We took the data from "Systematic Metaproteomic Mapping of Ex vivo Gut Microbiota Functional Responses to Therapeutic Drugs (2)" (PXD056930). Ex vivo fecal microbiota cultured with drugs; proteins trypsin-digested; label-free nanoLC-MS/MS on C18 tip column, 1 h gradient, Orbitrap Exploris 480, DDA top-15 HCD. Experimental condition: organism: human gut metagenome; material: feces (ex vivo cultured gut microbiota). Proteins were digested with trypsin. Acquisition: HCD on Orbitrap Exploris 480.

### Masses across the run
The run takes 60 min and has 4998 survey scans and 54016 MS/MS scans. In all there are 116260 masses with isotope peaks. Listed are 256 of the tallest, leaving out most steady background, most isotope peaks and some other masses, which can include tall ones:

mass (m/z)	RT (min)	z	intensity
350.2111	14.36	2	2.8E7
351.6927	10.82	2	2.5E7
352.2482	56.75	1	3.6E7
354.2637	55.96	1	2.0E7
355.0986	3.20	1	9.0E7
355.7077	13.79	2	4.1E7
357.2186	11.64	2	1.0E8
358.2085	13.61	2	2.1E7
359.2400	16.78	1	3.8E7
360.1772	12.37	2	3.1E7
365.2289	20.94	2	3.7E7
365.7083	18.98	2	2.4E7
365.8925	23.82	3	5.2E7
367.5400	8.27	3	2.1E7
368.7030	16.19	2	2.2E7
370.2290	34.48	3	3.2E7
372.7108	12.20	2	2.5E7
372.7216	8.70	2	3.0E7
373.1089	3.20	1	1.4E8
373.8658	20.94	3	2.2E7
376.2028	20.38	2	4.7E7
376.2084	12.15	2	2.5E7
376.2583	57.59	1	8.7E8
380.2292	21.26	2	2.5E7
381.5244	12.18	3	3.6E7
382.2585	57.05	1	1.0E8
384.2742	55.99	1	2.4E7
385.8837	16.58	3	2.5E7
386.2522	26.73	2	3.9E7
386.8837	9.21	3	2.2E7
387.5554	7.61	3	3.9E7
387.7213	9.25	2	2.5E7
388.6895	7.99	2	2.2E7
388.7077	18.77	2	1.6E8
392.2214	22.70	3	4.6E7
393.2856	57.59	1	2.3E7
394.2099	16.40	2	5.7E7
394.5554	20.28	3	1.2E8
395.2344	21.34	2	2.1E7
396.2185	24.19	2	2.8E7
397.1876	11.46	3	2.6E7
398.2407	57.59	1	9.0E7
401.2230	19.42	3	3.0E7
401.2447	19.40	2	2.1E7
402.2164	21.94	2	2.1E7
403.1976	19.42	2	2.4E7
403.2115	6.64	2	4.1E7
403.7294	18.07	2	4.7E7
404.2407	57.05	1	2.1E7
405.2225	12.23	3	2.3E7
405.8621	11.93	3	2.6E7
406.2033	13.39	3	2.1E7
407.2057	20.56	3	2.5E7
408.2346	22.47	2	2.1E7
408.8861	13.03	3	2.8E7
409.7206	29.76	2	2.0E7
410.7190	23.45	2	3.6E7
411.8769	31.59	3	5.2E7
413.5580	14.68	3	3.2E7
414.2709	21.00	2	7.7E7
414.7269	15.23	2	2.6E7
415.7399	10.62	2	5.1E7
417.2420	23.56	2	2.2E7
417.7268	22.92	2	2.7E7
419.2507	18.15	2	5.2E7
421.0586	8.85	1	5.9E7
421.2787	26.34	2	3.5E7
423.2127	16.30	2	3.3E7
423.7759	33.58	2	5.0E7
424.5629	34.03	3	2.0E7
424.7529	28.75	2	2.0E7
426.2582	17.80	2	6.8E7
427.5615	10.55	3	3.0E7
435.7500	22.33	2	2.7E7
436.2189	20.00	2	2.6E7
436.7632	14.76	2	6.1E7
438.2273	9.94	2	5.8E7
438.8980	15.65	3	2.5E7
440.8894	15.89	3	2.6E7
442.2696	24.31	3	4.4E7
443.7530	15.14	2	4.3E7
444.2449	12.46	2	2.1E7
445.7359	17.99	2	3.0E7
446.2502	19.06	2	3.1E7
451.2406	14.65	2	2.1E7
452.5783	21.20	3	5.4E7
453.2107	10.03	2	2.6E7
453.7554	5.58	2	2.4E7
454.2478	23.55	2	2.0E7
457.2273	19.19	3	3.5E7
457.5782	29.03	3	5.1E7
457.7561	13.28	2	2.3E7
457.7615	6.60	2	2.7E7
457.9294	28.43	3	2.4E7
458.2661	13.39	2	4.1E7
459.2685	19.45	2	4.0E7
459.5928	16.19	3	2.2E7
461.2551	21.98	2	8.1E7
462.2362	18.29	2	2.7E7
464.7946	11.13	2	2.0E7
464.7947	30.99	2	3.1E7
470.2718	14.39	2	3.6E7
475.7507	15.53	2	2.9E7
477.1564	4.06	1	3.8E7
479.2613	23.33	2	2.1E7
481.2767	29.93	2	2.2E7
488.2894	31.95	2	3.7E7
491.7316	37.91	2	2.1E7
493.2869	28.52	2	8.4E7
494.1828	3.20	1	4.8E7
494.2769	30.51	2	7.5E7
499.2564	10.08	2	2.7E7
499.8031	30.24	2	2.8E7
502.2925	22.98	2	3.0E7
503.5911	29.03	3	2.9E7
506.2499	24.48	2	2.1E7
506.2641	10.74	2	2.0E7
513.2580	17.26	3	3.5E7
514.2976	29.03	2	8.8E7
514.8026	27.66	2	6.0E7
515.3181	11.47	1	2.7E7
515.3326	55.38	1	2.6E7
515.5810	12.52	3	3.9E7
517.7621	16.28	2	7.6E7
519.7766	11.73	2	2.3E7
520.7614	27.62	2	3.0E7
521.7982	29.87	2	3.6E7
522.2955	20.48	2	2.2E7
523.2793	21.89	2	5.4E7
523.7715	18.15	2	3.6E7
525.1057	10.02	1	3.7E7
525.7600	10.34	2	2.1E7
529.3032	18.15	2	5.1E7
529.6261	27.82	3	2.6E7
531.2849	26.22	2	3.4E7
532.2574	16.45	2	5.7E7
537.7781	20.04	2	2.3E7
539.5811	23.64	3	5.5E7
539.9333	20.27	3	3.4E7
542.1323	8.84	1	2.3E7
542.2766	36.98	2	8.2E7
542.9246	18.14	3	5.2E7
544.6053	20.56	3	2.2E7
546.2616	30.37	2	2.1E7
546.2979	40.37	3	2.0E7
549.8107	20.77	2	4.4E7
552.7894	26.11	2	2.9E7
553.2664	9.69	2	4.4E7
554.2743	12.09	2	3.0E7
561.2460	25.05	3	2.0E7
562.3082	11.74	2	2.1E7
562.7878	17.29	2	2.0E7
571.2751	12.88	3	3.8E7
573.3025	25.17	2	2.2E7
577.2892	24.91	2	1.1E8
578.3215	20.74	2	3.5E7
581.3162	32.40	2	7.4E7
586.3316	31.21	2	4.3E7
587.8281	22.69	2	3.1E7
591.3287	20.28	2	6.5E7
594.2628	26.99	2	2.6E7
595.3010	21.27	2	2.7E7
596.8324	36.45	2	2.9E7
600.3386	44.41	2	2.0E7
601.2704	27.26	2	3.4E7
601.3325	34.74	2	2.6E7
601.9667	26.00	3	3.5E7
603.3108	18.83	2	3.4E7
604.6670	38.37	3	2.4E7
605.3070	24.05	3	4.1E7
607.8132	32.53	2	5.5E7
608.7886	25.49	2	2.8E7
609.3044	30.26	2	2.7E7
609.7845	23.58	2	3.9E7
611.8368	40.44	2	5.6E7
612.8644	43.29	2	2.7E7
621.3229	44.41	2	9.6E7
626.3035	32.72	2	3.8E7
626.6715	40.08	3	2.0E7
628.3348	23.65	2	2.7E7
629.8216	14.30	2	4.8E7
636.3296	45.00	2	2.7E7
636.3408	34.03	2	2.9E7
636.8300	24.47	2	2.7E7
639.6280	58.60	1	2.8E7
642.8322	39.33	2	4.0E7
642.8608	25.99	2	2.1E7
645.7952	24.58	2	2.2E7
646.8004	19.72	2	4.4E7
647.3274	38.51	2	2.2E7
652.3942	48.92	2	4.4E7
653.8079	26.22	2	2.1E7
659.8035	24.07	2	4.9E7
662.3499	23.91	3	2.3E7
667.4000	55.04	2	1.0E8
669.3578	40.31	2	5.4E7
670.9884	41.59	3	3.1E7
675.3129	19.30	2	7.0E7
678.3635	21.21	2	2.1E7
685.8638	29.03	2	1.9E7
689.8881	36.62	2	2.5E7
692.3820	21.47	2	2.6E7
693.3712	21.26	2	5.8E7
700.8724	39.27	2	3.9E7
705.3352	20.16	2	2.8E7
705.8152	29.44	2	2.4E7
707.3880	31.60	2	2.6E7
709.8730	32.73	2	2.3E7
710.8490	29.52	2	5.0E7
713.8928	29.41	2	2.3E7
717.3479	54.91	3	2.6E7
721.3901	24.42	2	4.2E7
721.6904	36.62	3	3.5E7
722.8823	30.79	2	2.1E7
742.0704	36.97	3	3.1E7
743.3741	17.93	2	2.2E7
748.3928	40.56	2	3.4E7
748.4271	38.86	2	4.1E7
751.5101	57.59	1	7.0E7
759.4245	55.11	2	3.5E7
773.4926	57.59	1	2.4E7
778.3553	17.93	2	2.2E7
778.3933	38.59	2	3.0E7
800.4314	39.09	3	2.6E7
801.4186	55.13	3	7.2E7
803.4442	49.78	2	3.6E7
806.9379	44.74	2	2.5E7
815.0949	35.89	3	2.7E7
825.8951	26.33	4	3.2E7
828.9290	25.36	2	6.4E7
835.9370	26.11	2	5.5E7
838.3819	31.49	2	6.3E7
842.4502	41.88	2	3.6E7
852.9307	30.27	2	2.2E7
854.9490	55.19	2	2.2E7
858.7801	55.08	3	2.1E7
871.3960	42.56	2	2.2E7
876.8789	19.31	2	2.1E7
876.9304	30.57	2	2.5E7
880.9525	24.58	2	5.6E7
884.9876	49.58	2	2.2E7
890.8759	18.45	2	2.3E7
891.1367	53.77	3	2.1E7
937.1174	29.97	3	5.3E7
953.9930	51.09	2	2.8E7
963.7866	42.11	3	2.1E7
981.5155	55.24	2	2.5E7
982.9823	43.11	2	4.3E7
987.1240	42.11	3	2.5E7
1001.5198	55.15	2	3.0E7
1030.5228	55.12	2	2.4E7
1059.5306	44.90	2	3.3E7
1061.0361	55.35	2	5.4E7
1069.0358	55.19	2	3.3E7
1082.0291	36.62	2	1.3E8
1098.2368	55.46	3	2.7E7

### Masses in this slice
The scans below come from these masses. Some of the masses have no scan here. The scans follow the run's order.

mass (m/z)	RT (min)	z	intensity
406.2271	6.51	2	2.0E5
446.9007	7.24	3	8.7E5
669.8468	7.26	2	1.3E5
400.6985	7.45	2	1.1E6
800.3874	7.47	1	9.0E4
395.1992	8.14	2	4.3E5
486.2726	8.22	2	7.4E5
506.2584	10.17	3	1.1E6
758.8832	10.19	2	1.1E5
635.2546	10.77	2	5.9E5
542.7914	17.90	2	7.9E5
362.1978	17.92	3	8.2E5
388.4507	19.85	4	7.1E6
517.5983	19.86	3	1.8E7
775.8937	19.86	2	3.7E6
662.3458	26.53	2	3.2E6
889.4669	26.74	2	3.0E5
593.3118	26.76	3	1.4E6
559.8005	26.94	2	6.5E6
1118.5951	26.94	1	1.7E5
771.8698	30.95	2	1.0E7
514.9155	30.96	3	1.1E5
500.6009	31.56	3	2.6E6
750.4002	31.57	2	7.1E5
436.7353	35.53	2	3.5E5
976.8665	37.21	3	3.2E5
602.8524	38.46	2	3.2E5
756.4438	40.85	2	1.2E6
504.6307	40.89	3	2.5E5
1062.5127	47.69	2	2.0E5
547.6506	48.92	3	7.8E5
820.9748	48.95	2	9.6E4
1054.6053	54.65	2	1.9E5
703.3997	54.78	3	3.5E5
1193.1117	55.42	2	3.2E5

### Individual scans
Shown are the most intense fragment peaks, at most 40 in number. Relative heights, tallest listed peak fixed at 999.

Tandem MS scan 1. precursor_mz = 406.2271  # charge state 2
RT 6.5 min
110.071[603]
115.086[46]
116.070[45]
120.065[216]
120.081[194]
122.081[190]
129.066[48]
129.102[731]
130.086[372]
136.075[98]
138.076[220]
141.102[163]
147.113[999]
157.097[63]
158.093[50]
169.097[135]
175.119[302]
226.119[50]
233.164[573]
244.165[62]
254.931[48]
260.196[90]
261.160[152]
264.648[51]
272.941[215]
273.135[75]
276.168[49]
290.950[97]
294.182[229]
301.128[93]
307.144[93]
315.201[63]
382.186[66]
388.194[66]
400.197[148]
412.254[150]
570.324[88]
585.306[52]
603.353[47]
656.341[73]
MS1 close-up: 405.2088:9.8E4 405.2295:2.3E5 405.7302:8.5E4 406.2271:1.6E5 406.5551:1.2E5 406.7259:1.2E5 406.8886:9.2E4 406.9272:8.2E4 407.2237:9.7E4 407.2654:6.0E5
Plausible peptides:
#1 HYVPPAK: fairly confident
Interpreted peaks: immonium H (110.07), y1-H2O (129.10), y1-NH3 (130.09), immonium Y (136.08), y1 (147.11), a2 (273.14), VPP internal (294.18), b2 (301.13), y3 (315.20), b3-H2O (382.19), b3 (400.20), y4 (412.25)

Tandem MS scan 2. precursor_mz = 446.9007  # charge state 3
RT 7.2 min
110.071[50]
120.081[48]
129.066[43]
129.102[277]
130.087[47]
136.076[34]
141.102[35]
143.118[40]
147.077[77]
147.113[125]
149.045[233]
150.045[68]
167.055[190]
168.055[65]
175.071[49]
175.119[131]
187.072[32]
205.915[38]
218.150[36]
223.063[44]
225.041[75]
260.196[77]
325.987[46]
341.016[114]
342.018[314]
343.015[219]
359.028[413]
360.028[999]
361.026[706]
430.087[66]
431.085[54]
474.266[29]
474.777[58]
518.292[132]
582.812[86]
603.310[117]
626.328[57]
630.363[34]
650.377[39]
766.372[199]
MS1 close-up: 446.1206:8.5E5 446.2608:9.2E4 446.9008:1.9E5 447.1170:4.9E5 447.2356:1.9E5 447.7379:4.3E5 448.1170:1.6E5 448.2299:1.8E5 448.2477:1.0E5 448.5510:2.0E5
Plausible peptides:
#1 SSESAARPLHAGR: fairly confident
Interpreted peaks: immonium H (110.07), a2 (147.08), b2 (175.07), y1 (175.12), y9++ (474.78), y10++ (518.29), y11++ (582.81), y12++ (626.33), y6 (650.38)

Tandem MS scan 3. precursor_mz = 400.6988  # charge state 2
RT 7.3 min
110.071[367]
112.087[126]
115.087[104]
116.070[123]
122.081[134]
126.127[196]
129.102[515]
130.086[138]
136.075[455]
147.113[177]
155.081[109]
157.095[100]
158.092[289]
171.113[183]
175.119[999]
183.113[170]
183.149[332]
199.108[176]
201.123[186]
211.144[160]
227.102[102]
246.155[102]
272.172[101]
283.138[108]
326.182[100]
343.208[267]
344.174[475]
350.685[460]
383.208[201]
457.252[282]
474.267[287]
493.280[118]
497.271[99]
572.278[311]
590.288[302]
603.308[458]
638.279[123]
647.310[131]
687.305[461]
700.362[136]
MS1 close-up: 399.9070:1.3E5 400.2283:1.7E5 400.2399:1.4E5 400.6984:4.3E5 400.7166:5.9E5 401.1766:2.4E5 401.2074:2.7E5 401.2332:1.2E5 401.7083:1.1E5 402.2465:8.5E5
Plausible peptides:
#1 LDDNPAR: confident
Interpreted peaks: immonium R-NH3 (112.09), y1-NH3 (158.09), y1 (175.12), a2 (201.12), y2 (246.16), NPA internal (283.14), y3-NH3 (326.18), y3 (343.21), y4 (457.25), y5 (572.28), y6 (687.31)

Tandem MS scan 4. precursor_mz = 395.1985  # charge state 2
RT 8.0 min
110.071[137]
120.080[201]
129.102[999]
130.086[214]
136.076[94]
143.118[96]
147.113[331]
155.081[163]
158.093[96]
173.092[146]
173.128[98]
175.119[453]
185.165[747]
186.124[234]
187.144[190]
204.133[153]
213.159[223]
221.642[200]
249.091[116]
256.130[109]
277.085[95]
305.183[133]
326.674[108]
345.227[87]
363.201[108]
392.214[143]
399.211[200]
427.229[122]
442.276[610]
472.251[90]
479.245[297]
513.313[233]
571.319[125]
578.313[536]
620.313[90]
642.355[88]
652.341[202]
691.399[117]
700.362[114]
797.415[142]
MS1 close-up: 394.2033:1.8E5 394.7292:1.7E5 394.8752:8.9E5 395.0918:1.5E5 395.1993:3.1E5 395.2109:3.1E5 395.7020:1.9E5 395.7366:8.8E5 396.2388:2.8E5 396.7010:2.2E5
Plausible peptides:
#1 M[+15.9949]EAPAVR: fairly confident
Interpreted peaks: y1-NH3 (158.09), y1 (175.12), y4++ (221.64), a2 (249.09), b2 (277.09), y3 (345.23), precursor-CH4SO++ (363.20), y4 (442.28), y5 (513.31), y6 (642.36)

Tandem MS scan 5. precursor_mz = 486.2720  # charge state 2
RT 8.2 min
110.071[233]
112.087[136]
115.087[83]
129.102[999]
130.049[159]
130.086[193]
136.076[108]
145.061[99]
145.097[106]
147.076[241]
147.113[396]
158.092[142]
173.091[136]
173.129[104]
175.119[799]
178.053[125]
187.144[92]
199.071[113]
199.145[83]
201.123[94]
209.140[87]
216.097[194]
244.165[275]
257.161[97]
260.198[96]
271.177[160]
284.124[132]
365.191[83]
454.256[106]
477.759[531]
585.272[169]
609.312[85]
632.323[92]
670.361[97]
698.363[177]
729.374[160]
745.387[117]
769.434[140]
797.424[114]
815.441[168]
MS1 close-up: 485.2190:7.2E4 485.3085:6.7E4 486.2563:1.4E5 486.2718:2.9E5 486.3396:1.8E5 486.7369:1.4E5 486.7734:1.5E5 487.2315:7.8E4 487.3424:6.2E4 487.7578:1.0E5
Plausible peptides:
#1 RGNEQLVR: confident
Interpreted peaks: immonium R-NH3 (112.09), y1-NH3 (158.09), y1 (175.12), y2-NH3 (257.16), precursor-NH3++ (477.76), b5 (585.27), a6 (670.36), b6 (698.36), a7 (769.43), b7 (797.42), y7 (815.44)

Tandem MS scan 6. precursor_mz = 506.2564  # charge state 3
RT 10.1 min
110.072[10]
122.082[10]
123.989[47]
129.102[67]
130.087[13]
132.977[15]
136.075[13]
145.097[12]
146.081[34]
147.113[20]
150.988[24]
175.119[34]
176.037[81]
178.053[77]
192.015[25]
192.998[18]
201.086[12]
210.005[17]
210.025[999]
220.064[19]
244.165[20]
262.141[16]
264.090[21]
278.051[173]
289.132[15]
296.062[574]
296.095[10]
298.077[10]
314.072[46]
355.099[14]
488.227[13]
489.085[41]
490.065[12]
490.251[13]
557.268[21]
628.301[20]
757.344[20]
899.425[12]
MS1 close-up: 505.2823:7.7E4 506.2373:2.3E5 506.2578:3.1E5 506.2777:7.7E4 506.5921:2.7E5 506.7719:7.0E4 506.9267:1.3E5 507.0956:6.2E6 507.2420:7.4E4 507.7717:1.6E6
Plausible peptides:
#1 ARAEEAEAAKVEDK: fairly confident
Interpreted peaks: y1-H2O (129.10), y1-NH3 (130.09), y1 (147.11), y2 (262.14), y4 (490.25), b5 (557.27), b6 (628.30), b7 (757.34), b9 (899.43)

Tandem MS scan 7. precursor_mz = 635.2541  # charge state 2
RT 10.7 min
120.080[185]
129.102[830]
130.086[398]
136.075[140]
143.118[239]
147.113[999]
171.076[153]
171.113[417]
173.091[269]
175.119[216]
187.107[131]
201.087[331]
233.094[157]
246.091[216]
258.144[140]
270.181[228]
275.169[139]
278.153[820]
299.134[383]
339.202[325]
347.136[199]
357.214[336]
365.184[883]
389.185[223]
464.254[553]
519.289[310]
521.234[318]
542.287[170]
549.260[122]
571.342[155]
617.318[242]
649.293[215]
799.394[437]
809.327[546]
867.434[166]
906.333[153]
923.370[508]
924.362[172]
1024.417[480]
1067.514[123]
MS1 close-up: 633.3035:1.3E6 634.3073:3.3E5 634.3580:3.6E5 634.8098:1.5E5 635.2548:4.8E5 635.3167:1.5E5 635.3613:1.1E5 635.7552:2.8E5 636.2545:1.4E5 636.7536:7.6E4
Plausible peptides:
#1 GGMTNC[+57.0215]QNEMK: confident
Interpreted peaks: y1-H2O (129.10), y1-NH3 (130.09), y1 (147.11), b3 (246.09), y2 (278.15), b4 (347.14), y3-H2O (389.19), y4 (521.23), y5 (649.29), y6 (809.33), y7 (923.37), y8 (1024.42)

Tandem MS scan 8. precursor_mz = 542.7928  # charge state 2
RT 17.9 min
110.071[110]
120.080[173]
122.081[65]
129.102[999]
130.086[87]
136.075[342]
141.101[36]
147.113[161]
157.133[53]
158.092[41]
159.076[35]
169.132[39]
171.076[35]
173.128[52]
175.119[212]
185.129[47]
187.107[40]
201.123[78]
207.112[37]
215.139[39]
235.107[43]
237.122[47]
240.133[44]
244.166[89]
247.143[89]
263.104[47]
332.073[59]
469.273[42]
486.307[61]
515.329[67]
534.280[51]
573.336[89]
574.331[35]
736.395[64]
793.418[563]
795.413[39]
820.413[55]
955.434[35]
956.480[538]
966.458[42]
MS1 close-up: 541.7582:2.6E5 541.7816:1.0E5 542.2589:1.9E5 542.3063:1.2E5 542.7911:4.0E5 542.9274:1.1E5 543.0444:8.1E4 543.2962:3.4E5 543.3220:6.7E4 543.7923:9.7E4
Plausible peptides:
#1 KYGYSPITR: confident
Interpreted peaks: immonium Y (136.08), y1-NH3 (158.09), y1 (175.12), IT internal (215.14), y4-NH3 (469.27), y4 (486.31), precursor-NH3++ (534.28), y5 (573.34), y6 (736.40), y7 (793.42), y8 (956.48)

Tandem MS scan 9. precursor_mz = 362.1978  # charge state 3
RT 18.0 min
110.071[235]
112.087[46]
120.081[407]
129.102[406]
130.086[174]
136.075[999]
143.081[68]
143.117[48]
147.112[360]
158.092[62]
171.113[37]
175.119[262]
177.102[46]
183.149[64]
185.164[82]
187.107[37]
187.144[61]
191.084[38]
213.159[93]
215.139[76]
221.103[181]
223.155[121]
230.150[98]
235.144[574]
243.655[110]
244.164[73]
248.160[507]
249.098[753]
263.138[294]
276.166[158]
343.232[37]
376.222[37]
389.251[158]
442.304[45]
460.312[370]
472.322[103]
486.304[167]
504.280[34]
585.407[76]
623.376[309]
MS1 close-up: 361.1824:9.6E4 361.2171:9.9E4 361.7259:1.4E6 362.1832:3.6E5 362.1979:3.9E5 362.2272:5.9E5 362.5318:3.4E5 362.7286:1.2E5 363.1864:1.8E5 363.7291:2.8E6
Plausible peptides:
#1 KYGYSPITR: confident
Interpreted peaks: immonium R-NH3 (112.09), immonium Y (136.08), y1-NH3 (158.09), y1 (175.12), y4-NH3++ (235.14), y4++ (243.66), y2 (276.17), y3 (389.25), y4 (486.30)

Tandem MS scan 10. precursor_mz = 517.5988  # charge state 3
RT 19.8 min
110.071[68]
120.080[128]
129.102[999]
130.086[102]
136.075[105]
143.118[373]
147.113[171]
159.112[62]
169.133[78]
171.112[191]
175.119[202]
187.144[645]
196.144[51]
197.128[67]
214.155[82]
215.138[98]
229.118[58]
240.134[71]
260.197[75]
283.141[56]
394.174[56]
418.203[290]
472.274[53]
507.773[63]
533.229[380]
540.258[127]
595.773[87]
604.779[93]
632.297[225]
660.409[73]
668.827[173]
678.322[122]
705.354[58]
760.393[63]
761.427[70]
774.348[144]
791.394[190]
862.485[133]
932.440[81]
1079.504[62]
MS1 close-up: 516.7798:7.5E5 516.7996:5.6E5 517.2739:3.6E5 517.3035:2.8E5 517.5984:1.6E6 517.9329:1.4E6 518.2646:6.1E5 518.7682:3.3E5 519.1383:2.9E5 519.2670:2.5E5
Plausible peptides:
#1 TLKEFGDKVDGADR: confident
Interpreted peaks: immonium F (120.08), y1 (175.12), a2 (187.14), b2-H2O (197.13), b2 (215.14), y4 (418.20), b4 (472.27), y5 (533.23), y10++ (540.26), y11-H2O++ (595.77), y11++ (604.78), y6 (632.30), y12++ (668.83), y7 (760.39), b7 (791.39), y9 (932.44), y10 (1079.50)

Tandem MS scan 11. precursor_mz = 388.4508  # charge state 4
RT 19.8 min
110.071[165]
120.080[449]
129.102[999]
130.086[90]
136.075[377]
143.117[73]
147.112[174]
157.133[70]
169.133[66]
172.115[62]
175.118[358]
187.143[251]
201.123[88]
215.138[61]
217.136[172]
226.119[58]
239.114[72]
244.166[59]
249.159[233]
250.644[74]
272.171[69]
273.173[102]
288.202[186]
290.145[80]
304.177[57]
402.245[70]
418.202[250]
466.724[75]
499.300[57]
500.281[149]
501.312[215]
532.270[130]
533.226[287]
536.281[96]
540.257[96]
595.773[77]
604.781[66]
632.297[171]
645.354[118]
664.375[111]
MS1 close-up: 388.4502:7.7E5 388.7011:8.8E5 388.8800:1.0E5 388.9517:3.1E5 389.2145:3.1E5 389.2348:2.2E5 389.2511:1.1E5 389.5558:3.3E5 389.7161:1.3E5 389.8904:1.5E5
The same neutral mass as scan 10, at another charge and at about the same time. Recurring here: that scan's b2, y1, y4, y5, y6, y10++ and y11++.
Plausible peptides:
#1 TLKEFGDKVDGADR: confident
Interpreted peaks: immonium F (120.08), y1 (175.12), a2 (187.14), b2 (215.14), y2 (290.15), y4 (418.20), y9++ (466.72), y5 (533.23), y10++ (540.26), y11-H2O++ (595.77), y11++ (604.78), y6 (632.30)

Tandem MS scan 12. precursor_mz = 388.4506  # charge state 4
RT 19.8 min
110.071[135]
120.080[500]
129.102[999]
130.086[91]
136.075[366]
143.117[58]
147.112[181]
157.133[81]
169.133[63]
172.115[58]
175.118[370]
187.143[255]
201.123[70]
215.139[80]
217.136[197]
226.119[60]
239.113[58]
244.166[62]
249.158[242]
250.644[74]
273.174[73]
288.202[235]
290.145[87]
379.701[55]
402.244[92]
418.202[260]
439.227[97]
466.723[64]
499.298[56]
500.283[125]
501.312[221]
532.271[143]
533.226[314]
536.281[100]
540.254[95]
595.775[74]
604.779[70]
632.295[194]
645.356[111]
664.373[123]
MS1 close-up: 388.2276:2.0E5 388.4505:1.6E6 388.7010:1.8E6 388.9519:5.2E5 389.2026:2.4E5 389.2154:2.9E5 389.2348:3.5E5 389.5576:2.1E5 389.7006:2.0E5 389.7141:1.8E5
The same precursor as scan 11 and at about the same time. Shared peaks include scan 11's y1, y2, y4, y5, y6, y9++, y10++ and y11++.
Plausible peptides:
#1 TLKEFGDKVDGADR: confident
Interpreted peaks: immonium F (120.08), y1 (175.12), a2 (187.14), b2 (215.14), y2 (290.15), y4 (418.20), y9++ (466.72), y5 (533.23), y10++ (540.25), y11-H2O++ (595.78), y11++ (604.78), y6 (632.30)

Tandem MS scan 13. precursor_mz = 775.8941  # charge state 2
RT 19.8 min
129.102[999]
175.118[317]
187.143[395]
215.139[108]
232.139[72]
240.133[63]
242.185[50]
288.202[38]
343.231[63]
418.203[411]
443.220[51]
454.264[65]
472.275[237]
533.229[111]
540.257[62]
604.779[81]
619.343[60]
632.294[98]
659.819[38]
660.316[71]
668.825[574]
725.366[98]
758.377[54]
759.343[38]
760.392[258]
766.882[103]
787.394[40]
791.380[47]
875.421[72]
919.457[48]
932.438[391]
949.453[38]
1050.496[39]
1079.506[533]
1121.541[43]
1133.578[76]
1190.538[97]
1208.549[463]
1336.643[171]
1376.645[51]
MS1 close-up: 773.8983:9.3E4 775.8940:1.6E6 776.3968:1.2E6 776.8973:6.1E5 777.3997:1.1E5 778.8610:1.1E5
Same neutral mass as scan 12, at another charge and at about the same time. Shared peaks include that scan's b2, y1, y4, y5, y6, y10++ and y11++.
Plausible peptides:
#1 TLKEFGDKVDGADR: confident
Interpreted peaks: y1 (175.12), a2 (187.14), b2 (215.14), LK internal (242.19), b3 (343.23), y4 (418.20), b4-H2O (454.26), b4 (472.28), y5 (533.23), y10++ (540.26), y11++ (604.78), b5 (619.34), y6 (632.29), y12-H2O++ (659.82), y12-NH3++ (660.32), y12++ (668.83), y13++ (725.37), y7 (760.39), precursor-H2O++ (766.88), y8 (875.42), y9 (932.44), y10 (1079.51), b10 (1133.58), y11-H2O (1190.54), y11 (1208.55), y12 (1336.64)

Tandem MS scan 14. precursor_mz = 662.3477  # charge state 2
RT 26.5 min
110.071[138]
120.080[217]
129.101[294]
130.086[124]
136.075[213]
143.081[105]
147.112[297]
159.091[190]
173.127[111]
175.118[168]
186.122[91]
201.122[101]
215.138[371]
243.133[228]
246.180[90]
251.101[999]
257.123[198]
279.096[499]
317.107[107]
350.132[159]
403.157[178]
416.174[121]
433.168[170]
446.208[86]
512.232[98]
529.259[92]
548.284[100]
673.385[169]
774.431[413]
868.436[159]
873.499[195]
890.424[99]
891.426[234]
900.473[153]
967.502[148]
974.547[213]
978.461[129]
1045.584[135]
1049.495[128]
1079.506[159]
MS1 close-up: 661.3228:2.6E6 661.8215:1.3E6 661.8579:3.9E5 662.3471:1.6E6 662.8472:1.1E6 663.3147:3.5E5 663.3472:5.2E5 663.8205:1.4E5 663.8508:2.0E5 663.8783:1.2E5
Plausible peptides:
#1 DYATVTGEQIVK: fairly confident
Interpreted peaks: y1-H2O (129.10), y1-NH3 (130.09), immonium Y (136.08), y1 (147.11), TV-CO internal (173.13), TV internal (201.12), y2 (246.18), a2 (251.10), b2 (279.10), b3 (350.13), TGEQ internal (416.17), b4-H2O (433.17), y6 (673.39), y7 (774.43), y8 (873.50), y9 (974.55), y10 (1045.58)

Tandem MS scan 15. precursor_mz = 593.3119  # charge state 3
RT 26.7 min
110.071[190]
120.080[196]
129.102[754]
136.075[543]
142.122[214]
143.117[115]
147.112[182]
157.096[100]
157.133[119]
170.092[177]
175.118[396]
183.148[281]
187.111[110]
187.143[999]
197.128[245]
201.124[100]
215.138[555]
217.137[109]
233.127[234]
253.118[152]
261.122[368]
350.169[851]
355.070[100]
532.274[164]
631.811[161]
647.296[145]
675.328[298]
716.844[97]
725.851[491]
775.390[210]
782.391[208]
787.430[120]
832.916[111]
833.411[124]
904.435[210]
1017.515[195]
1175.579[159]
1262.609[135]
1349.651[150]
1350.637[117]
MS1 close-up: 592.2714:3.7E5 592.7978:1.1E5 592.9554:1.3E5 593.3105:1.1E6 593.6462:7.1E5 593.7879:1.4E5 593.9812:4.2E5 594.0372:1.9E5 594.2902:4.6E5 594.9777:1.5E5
Plausible peptides:
#1 ITITSSGTLEKDEIDR: confident
Interpreted peaks: y1 (175.12), a2 (187.14), b2-H2O (197.13), b2 (215.14), y4 (532.27), y11++ (631.81), y5 (647.30), y12++ (675.33), y13-H2O++ (716.84), y13++ (725.85), y6 (775.39), y14++ (782.39), y15++ (832.92), y15++ M+1 (833.41), y7 (904.44), y8 (1017.52), y10 (1175.58), y11 (1262.61), y12 (1349.65)

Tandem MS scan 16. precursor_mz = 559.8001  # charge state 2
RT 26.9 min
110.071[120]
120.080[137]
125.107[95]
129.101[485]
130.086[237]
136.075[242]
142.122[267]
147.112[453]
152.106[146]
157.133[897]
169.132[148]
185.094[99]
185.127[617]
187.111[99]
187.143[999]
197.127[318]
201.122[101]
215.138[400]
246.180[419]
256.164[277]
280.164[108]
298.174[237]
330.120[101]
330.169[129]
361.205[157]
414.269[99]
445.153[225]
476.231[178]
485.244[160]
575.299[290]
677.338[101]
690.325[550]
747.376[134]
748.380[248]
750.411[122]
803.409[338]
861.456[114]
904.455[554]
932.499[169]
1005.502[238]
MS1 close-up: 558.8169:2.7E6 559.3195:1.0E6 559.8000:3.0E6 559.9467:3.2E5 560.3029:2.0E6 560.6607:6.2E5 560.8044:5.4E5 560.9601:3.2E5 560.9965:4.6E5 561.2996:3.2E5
Plausible peptides:
#1 LTTLDVDDVK: confident
Interpreted peaks: y1-H2O (129.10), y1-NH3 (130.09), y1 (147.11), a2 (187.14), b2-H2O (197.13), b2 (215.14), y2 (246.18), b3-H2O (298.17), y3 (361.21), DVDD internal (445.15), y4 (476.23), y5 (575.30), y6 (690.33), y7 (803.41), y8 (904.46), y9 (1005.50)

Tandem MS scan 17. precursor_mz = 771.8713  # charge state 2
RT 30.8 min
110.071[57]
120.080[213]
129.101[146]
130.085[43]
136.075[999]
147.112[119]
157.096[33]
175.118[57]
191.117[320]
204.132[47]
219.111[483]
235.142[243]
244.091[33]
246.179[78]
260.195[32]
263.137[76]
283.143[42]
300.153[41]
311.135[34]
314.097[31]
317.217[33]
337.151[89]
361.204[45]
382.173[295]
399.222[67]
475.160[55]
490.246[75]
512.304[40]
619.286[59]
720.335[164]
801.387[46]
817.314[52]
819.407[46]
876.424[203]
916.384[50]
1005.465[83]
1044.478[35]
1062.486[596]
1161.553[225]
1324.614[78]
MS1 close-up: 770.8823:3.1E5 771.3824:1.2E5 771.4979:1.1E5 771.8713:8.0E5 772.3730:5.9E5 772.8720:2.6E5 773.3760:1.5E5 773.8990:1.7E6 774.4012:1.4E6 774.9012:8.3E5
Plausible peptides:
#1 AFYVGEGVTEEDVK: confident
Interpreted peaks: immonium F (120.08), y1-H2O (129.10), y1-NH3 (130.09), immonium Y (136.08), y1 (147.11), VG internal (157.10), a2 (191.12), b2 (219.11), YV-CO internal (235.14), GEG internal (244.09), y2 (246.18), YV internal (263.14), FY-CO internal (283.14), FY internal (311.14), y3 (361.20), b3 (382.17), TEED internal (475.16), y4 (490.25), y5 (619.29), y6 (720.34), y7-H2O (801.39), y7 (819.41), y8 (876.42), y9 (1005.47), y10-H2O (1044.48), y10 (1062.49), y11 (1161.55), y12 (1324.61)

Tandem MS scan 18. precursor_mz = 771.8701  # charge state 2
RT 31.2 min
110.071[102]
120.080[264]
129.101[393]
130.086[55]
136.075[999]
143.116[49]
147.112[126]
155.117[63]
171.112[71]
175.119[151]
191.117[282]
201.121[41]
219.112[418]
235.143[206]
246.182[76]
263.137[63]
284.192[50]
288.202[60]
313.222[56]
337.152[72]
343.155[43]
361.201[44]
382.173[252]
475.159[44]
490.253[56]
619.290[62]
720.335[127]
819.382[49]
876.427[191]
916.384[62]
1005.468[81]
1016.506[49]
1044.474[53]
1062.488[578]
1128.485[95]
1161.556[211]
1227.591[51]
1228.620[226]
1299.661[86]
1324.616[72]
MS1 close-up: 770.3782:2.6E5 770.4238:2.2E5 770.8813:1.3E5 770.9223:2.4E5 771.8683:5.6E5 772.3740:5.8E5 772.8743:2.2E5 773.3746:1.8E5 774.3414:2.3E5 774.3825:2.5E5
Same precursor as scan 17 and at about the same time. Shared peaks include that scan's y4, y5, y6, y8, y9, y10, y11 and y12.
Plausible peptides:
#1 AFYVGEGVTEEDVK: confident
Interpreted peaks: immonium F (120.08), y1-H2O (129.10), y1-NH3 (130.09), immonium Y (136.08), y1 (147.11), a2 (191.12), VT internal (201.12), b2 (219.11), YV-CO internal (235.14), y2 (246.18), YV internal (263.14), b3 (382.17), y4 (490.25), y5 (619.29), y6 (720.34), y8 (876.43), y9 (1005.47), y10-H2O (1044.47), y10 (1062.49), y11 (1161.56), y12 (1324.62)

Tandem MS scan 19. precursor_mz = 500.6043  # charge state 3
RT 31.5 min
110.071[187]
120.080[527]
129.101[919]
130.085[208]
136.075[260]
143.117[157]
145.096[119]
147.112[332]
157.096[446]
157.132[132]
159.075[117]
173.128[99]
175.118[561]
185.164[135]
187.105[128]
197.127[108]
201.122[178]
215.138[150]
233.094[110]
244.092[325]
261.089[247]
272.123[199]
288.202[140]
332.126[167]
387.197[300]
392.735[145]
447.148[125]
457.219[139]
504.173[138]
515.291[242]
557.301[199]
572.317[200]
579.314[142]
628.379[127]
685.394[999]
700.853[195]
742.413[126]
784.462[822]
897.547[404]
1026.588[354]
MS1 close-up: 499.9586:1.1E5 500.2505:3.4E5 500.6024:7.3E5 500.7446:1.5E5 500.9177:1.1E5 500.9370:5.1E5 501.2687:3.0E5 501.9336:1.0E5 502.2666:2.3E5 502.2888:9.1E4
Plausible peptides:
#1 VGDAMEIVGIKPDR: fairly confident
Interpreted peaks: a2 (129.10), b2 (157.10), y1 (175.12), ME-CO internal (233.09), GDA internal (244.09), ME internal (261.09), b3 (272.12), AME internal (332.13), y3 (387.20), y7++ (392.74), y4 (515.29), b11++ (557.30), y10++ (579.31), y5 (628.38), y6 (685.39), y13++ (700.85), y7 (784.46), y8 (897.55), y9 (1026.59)

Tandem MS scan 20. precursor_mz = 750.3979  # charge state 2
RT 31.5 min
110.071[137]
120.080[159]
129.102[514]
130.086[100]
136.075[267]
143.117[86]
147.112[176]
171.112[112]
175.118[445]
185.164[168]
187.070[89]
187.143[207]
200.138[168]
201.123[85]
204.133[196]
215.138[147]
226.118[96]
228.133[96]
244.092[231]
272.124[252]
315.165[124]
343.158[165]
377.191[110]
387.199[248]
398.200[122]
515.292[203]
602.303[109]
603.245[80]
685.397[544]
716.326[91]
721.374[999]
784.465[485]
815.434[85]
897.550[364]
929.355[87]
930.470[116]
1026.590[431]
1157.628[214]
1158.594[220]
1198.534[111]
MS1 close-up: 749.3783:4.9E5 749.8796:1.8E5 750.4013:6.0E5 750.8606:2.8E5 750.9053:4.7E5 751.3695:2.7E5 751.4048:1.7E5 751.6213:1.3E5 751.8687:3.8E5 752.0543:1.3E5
The same neutral mass as scan 19, in a different charge state and at about the same time. The peaks in common include scan 19's b3, y1, y3, y4, y6, y7, y8 and y9.
Plausible peptides:
#1 VGDAMEIVGIKPDR: confident
Interpreted peaks: a2 (129.10), GI-CO internal (143.12), GI internal (171.11), y1 (175.12), DA internal (187.07), GDA internal (244.09), b3 (272.12), a4 (315.17), b4 (343.16), y3 (387.20), y4 (515.29), b6 (603.25), y6 (685.40), b7 (716.33), y7 (784.47), y8 (897.55), y9 (1026.59), y10 (1157.63)

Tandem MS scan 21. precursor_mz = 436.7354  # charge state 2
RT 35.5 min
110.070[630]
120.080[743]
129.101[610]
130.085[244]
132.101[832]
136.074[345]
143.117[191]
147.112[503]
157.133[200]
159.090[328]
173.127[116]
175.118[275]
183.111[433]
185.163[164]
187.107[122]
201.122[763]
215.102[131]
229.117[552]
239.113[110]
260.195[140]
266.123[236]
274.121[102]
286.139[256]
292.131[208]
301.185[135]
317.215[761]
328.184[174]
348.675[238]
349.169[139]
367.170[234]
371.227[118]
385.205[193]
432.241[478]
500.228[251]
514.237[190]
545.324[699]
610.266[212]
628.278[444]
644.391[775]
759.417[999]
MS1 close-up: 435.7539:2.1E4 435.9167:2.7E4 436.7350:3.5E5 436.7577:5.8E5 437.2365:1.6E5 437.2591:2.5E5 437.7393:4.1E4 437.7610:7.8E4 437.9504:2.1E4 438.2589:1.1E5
Plausible peptides:
#1 RMDPQLL: leaning
#2 LDYYGLK at M+1: doubtful
More than one sequence is compatible with the scan.
Interpreted peaks for the first candidate: y1 (132.10), b4 (500.23), b5-H2O (610.27), b5 (628.28)

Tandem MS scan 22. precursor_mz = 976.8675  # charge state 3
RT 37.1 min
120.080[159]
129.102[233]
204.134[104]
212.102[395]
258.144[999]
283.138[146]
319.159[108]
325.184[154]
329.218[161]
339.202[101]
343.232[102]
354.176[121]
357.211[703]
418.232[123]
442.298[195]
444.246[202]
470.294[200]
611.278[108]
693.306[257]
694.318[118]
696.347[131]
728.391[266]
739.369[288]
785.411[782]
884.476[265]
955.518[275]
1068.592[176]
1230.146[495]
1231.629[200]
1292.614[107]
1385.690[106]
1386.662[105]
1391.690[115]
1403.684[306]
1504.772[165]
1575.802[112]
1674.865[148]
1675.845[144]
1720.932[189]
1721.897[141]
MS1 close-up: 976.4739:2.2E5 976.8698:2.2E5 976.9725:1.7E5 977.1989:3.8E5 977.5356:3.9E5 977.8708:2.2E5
Plausible peptides: unassigned

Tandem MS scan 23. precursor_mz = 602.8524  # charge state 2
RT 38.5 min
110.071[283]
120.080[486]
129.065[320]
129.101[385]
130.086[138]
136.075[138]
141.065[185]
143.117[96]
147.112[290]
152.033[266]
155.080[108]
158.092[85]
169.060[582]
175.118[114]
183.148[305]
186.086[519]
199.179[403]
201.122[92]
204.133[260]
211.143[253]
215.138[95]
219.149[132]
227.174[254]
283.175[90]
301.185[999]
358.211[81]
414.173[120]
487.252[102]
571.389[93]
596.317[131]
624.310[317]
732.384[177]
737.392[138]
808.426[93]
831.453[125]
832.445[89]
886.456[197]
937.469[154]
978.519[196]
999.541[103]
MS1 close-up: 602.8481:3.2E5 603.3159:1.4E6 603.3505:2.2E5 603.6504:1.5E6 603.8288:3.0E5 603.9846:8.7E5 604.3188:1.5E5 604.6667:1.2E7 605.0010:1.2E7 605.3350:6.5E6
Plausible peptides:
#1 LLFVNTLQEK: fairly confident
Interpreted peaks: immonium F (120.08), y1-H2O (129.10), y1-NH3 (130.09), y1 (147.11), a2 (199.18), b2 (227.17), y6 (732.38), y7 (831.45), y8 (978.52)

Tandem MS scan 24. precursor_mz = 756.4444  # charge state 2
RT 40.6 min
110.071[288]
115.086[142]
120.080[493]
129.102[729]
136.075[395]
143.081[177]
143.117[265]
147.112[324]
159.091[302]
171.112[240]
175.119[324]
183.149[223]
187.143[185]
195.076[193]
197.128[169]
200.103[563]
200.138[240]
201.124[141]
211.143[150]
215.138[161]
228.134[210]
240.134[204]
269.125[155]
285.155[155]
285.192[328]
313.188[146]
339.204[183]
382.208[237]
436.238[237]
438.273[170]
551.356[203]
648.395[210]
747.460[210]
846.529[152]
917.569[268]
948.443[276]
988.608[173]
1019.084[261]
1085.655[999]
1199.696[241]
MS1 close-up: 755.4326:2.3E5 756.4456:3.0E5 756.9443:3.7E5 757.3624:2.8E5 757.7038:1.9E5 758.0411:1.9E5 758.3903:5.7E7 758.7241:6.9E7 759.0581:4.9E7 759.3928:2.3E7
Plausible peptides:
#1 AAGLNPAAVVLVTSTK: confident
Interpreted peaks: a2 (115.09), y1-H2O (129.10), b2 (143.08), y1 (147.11), b3 (200.10), PAA internal (240.13), GLN internal (285.16), a4 (285.19), b4 (313.19), PAAV internal (339.20), GLNP internal (382.21), y4 (436.24), PAAVV internal (438.27), PAAVVL internal (551.36), y6 (648.40), y7 (747.46), y8 (846.53), y9 (917.57), y10 (988.61), y11 (1085.66), y12 (1199.70)

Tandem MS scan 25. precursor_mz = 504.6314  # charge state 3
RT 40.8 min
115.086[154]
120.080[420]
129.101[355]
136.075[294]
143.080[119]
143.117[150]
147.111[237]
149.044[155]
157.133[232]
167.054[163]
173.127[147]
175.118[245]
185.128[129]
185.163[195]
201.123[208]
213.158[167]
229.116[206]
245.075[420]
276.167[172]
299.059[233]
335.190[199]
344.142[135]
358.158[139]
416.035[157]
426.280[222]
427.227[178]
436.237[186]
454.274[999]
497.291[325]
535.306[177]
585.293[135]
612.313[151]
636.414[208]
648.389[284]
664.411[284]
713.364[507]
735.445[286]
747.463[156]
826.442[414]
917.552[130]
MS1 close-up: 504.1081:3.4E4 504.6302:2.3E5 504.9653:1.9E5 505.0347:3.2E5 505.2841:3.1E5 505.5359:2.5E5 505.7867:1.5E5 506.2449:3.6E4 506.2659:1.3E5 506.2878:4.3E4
Same neutral mass as scan 24, in a different charge state and at about the same time. Shared peaks include that scan's b2, y1, y4, y6, y7 and y9.
Plausible peptides:
#1 AAGLNPAAVVLVTSTK: confident
Interpreted peaks: a2 (115.09), y1-H2O (129.10), b2 (143.08), y1 (147.11), y3 (335.19), b5 (427.23), y4 (436.24), y5 (535.31), y6 (648.39), y7 (747.46), y9 (917.55)

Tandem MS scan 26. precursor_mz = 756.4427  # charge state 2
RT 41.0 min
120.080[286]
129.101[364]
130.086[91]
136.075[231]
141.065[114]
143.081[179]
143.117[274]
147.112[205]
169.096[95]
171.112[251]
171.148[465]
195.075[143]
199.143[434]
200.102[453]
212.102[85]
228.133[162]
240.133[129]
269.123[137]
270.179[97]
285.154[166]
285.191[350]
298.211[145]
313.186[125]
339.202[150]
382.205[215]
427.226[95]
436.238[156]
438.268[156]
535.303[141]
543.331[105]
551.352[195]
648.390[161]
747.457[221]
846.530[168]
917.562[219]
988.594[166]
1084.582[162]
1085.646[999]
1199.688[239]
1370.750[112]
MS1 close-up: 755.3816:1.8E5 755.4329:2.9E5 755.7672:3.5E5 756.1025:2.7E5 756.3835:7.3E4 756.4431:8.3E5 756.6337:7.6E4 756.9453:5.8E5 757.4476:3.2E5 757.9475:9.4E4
Same neutral mass as scan 25, at another charge and at about the same time. Shared peaks include that scan's b2, b5, y1, y4, y5, y6, y7 and y9.
Plausible peptides:
#1 AAGLNPAAVVLVTSTK: confident
Interpreted peaks: y1-H2O (129.10), y1-NH3 (130.09), b2 (143.08), GL-CO internal (143.12), y1 (147.11), PA internal (169.10), GL internal (171.11), VV-CO internal (171.15), VV internal (199.14), b3 (200.10), NP internal (212.10), LN internal (228.13), PAA internal (240.13), AVV internal (270.18), GLN internal (285.15), a4 (285.19), b4 (313.19), PAAV internal (339.20), GLNP internal (382.21), b5 (427.23), y4 (436.24), PAAVV internal (438.27), y5 (535.30), y11++ (543.33), PAAVVL internal (551.35), y6 (648.39), y7 (747.46), y8 (846.53), y9 (917.56), y10 (988.59), y11 (1085.65), y12 (1199.69)

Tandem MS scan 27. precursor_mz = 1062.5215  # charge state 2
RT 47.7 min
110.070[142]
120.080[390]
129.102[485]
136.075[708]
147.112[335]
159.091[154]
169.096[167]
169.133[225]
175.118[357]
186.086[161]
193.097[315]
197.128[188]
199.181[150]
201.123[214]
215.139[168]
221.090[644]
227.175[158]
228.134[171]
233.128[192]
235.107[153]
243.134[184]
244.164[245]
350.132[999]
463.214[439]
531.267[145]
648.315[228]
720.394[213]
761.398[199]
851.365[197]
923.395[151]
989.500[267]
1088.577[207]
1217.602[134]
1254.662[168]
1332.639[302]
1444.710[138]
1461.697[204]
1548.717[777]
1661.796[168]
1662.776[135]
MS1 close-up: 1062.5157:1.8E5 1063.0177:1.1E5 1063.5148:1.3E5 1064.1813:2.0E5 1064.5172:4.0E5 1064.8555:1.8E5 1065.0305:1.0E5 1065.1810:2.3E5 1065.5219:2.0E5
Plausible peptides:
#1 GYELISEDEVDIISESTPK: fairly confident
Interpreted peaks: y1-H2O (129.10), immonium Y (136.08), y1 (147.11), a2 (193.10), LI-CO internal (199.18), IS internal (201.12), EL-CO internal (215.14), b2 (221.09), LI internal (227.18), EL internal (243.13), y2 (244.16), b3 (350.13), b4 (463.21), y6 (648.32), y7 (761.40), y9 (989.50), y10 (1088.58), y11 (1217.60), y12 (1332.64), y13 (1461.70), y14 (1548.72), y15 (1661.80)

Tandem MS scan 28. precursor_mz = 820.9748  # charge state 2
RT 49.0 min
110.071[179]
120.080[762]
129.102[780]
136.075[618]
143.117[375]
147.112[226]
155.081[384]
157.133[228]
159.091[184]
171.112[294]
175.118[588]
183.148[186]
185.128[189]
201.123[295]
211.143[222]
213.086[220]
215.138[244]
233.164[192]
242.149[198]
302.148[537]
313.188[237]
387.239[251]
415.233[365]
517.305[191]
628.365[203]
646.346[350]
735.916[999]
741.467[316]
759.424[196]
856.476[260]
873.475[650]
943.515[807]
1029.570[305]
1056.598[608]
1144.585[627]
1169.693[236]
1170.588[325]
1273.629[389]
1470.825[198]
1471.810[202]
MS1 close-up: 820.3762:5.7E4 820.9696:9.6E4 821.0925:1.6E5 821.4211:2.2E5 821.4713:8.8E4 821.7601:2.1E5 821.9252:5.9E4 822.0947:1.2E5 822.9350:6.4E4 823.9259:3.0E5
Plausible peptides:
#1 AVPGFLLSDLPDKLR: confident
Interpreted peaks: immonium F (120.08), a2 (143.12), b2 (171.11), y1 (175.12), PGF internal (302.15), PGFL internal (415.23), y13++ (735.92), y6 (741.47), y7 (856.48), y8 (943.52), y9 (1056.60), y10 (1169.69), y13 (1470.83)

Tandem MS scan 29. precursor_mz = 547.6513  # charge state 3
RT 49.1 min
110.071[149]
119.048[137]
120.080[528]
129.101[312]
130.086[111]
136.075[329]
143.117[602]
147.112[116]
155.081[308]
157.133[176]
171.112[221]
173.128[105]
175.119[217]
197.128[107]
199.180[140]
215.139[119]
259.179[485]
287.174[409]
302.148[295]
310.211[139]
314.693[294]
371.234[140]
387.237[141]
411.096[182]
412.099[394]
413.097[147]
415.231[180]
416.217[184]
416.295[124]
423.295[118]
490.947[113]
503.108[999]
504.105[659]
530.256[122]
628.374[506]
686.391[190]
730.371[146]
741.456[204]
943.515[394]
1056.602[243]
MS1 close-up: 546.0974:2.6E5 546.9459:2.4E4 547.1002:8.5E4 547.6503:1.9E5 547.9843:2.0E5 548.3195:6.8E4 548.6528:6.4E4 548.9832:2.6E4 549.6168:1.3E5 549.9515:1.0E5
The same neutral mass as scan 28, in a different charge state and at about the same time. Shared peaks include that scan's b2, y1, y6, y8 and y9.
Plausible peptides:
#1 AVPGFLLSDLPDKLR: confident
Interpreted peaks: immonium F (120.08), a2 (143.12), b2 (171.11), y1 (175.12), PGF internal (302.15), y5++ (314.69), y6++ (371.23), PGFL internal (415.23), y3 (416.30), y13+++ (490.95), y5 (628.37), y6 (741.46), y8 (943.52), y9 (1056.60)

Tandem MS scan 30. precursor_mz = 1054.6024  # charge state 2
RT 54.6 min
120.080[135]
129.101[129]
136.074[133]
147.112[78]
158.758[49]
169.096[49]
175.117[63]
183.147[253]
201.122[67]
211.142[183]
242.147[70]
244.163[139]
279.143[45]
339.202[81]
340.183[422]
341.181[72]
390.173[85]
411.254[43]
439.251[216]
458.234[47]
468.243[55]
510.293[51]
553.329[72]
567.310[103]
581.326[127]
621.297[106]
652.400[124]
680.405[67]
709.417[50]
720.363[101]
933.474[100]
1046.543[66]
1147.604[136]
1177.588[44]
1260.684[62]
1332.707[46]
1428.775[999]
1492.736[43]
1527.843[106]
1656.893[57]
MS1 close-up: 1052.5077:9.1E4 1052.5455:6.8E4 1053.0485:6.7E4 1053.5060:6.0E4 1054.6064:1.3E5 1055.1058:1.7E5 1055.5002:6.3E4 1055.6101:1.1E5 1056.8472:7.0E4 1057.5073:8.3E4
Plausible peptides:
#1 AGLPIEVPAITINVVC[+57.0215]GSGLK: fairly confident
Interpreted peaks: y1-H2O (129.10), y1 (147.11), PA internal (169.10), LP-CO internal (183.15), LP internal (211.14), b3 (242.15), b4 (339.20), PIE internal (340.18), PIEV internal (439.25), a6 (553.33), b6 (581.33), y6 (621.30), y7 (720.36), y9 (933.47), y11 (1147.60), y12 (1260.68), y14 (1428.78), y15 (1527.84), y16 (1656.89)

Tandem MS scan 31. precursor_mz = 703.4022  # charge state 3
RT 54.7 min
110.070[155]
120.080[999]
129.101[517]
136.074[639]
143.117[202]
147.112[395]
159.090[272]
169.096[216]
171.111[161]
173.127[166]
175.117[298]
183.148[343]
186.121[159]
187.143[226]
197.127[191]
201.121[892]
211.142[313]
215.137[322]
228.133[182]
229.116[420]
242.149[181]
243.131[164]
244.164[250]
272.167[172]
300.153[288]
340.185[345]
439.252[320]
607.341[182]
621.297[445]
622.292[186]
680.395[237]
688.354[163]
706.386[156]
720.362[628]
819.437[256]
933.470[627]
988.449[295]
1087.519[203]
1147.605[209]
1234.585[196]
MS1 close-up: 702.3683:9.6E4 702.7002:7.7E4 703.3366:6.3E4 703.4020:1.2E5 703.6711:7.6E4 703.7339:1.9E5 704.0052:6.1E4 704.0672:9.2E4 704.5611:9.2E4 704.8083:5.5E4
The same neutral mass as scan 30, at another charge and at about the same time. Shared peaks include that scan's b3, y1, y6, y7, y9 and y11.
Plausible peptides:
#1 AGLPIEVPAITINVVC[+57.0215]GSGLK: fairly confident
Interpreted peaks: y1-H2O (129.10), y1 (147.11), b3 (242.15), PIE internal (340.19), PIEV internal (439.25), PIEVPA internal (607.34), y6 (621.30), b7 (680.40), y14-NH3++ (706.39), y7 (720.36), y8 (819.44), y9 (933.47), y11 (1147.61)

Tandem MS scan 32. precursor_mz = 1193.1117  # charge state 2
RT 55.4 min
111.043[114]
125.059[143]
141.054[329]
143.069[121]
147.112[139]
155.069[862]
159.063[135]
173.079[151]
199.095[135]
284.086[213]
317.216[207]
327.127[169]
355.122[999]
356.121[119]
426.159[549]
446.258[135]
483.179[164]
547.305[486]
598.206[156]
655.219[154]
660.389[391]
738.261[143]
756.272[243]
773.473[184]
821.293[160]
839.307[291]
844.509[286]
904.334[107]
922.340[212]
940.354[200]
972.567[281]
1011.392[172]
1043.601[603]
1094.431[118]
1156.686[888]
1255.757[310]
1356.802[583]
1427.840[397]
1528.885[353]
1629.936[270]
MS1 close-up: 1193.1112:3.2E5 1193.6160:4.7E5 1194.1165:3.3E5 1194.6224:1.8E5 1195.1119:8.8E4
Plausible peptides:
#1 AN[-17.0265]DAAGDGTTTATVLAQAIITEGLK: leaning
Interpreted peaks: y1 (147.11), b3 (284.09), y3 (317.22), a4 (327.13), b4 (355.12), b5 (426.16), y4 (446.26), b6 (483.18), y5 (547.31), b7 (598.21), y6 (660.39), b9-H2O (738.26), b9 (756.27), y7 (773.47), b10-H2O (839.31), y8 (844.51), b11-H2O (940.35), y9 (972.57), b12-H2O (1011.39), y10 (1043.60), y11 (1156.69), y12 (1255.76), y13 (1356.80), y14 (1427.84), y15 (1528.89), y16 (1629.94)

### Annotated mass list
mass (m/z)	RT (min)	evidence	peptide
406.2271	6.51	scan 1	HYVPPAK
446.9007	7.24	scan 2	SSESAARPLHAGR
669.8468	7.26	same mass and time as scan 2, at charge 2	SSESAARPLHAGR
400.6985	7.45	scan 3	LDDNPAR
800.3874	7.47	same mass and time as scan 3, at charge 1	LDDNPAR
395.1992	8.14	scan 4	M[+15.9949]EAPAVR
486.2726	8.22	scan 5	RGNEQLVR
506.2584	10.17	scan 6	ARAEEAEAAKVEDK
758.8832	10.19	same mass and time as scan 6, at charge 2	ARAEEAEAAKVEDK
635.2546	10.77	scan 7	GGMTNC[+57.0215]QNEMK
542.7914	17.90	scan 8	KYGYSPITR
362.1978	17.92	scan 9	KYGYSPITR
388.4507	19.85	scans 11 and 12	TLKEFGDKVDGADR
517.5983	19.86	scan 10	TLKEFGDKVDGADR
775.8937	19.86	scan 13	TLKEFGDKVDGADR
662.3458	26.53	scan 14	DYATVTGEQIVK
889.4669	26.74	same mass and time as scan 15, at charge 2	ITITSSGTLEKDEIDR
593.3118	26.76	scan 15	ITITSSGTLEKDEIDR
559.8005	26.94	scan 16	LTTLDVDDVK
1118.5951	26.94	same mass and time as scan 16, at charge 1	LTTLDVDDVK
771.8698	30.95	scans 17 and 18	AFYVGEGVTEEDVK
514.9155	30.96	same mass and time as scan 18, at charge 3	AFYVGEGVTEEDVK
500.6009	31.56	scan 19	VGDAMEIVGIKPDR
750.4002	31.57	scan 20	VGDAMEIVGIKPDR
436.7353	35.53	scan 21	RMDPQLL (uncertain)
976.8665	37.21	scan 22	unknown
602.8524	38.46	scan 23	LLFVNTLQEK
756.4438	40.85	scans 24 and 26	AAGLNPAAVVLVTSTK
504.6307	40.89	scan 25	AAGLNPAAVVLVTSTK
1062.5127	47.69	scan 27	GYELISEDEVDIISESTPK
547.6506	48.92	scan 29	AVPGFLLSDLPDKLR
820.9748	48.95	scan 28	AVPGFLLSDLPDKLR
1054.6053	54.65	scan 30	AGLPIEVPAITINVVC[+57.0215]GSGLK
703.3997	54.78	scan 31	AGLPIEVPAITINVVC[+57.0215]GSGLK
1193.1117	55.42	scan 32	AN[-17.0265]DAAGDGTTTATVLAQAIITEGLK (uncertain)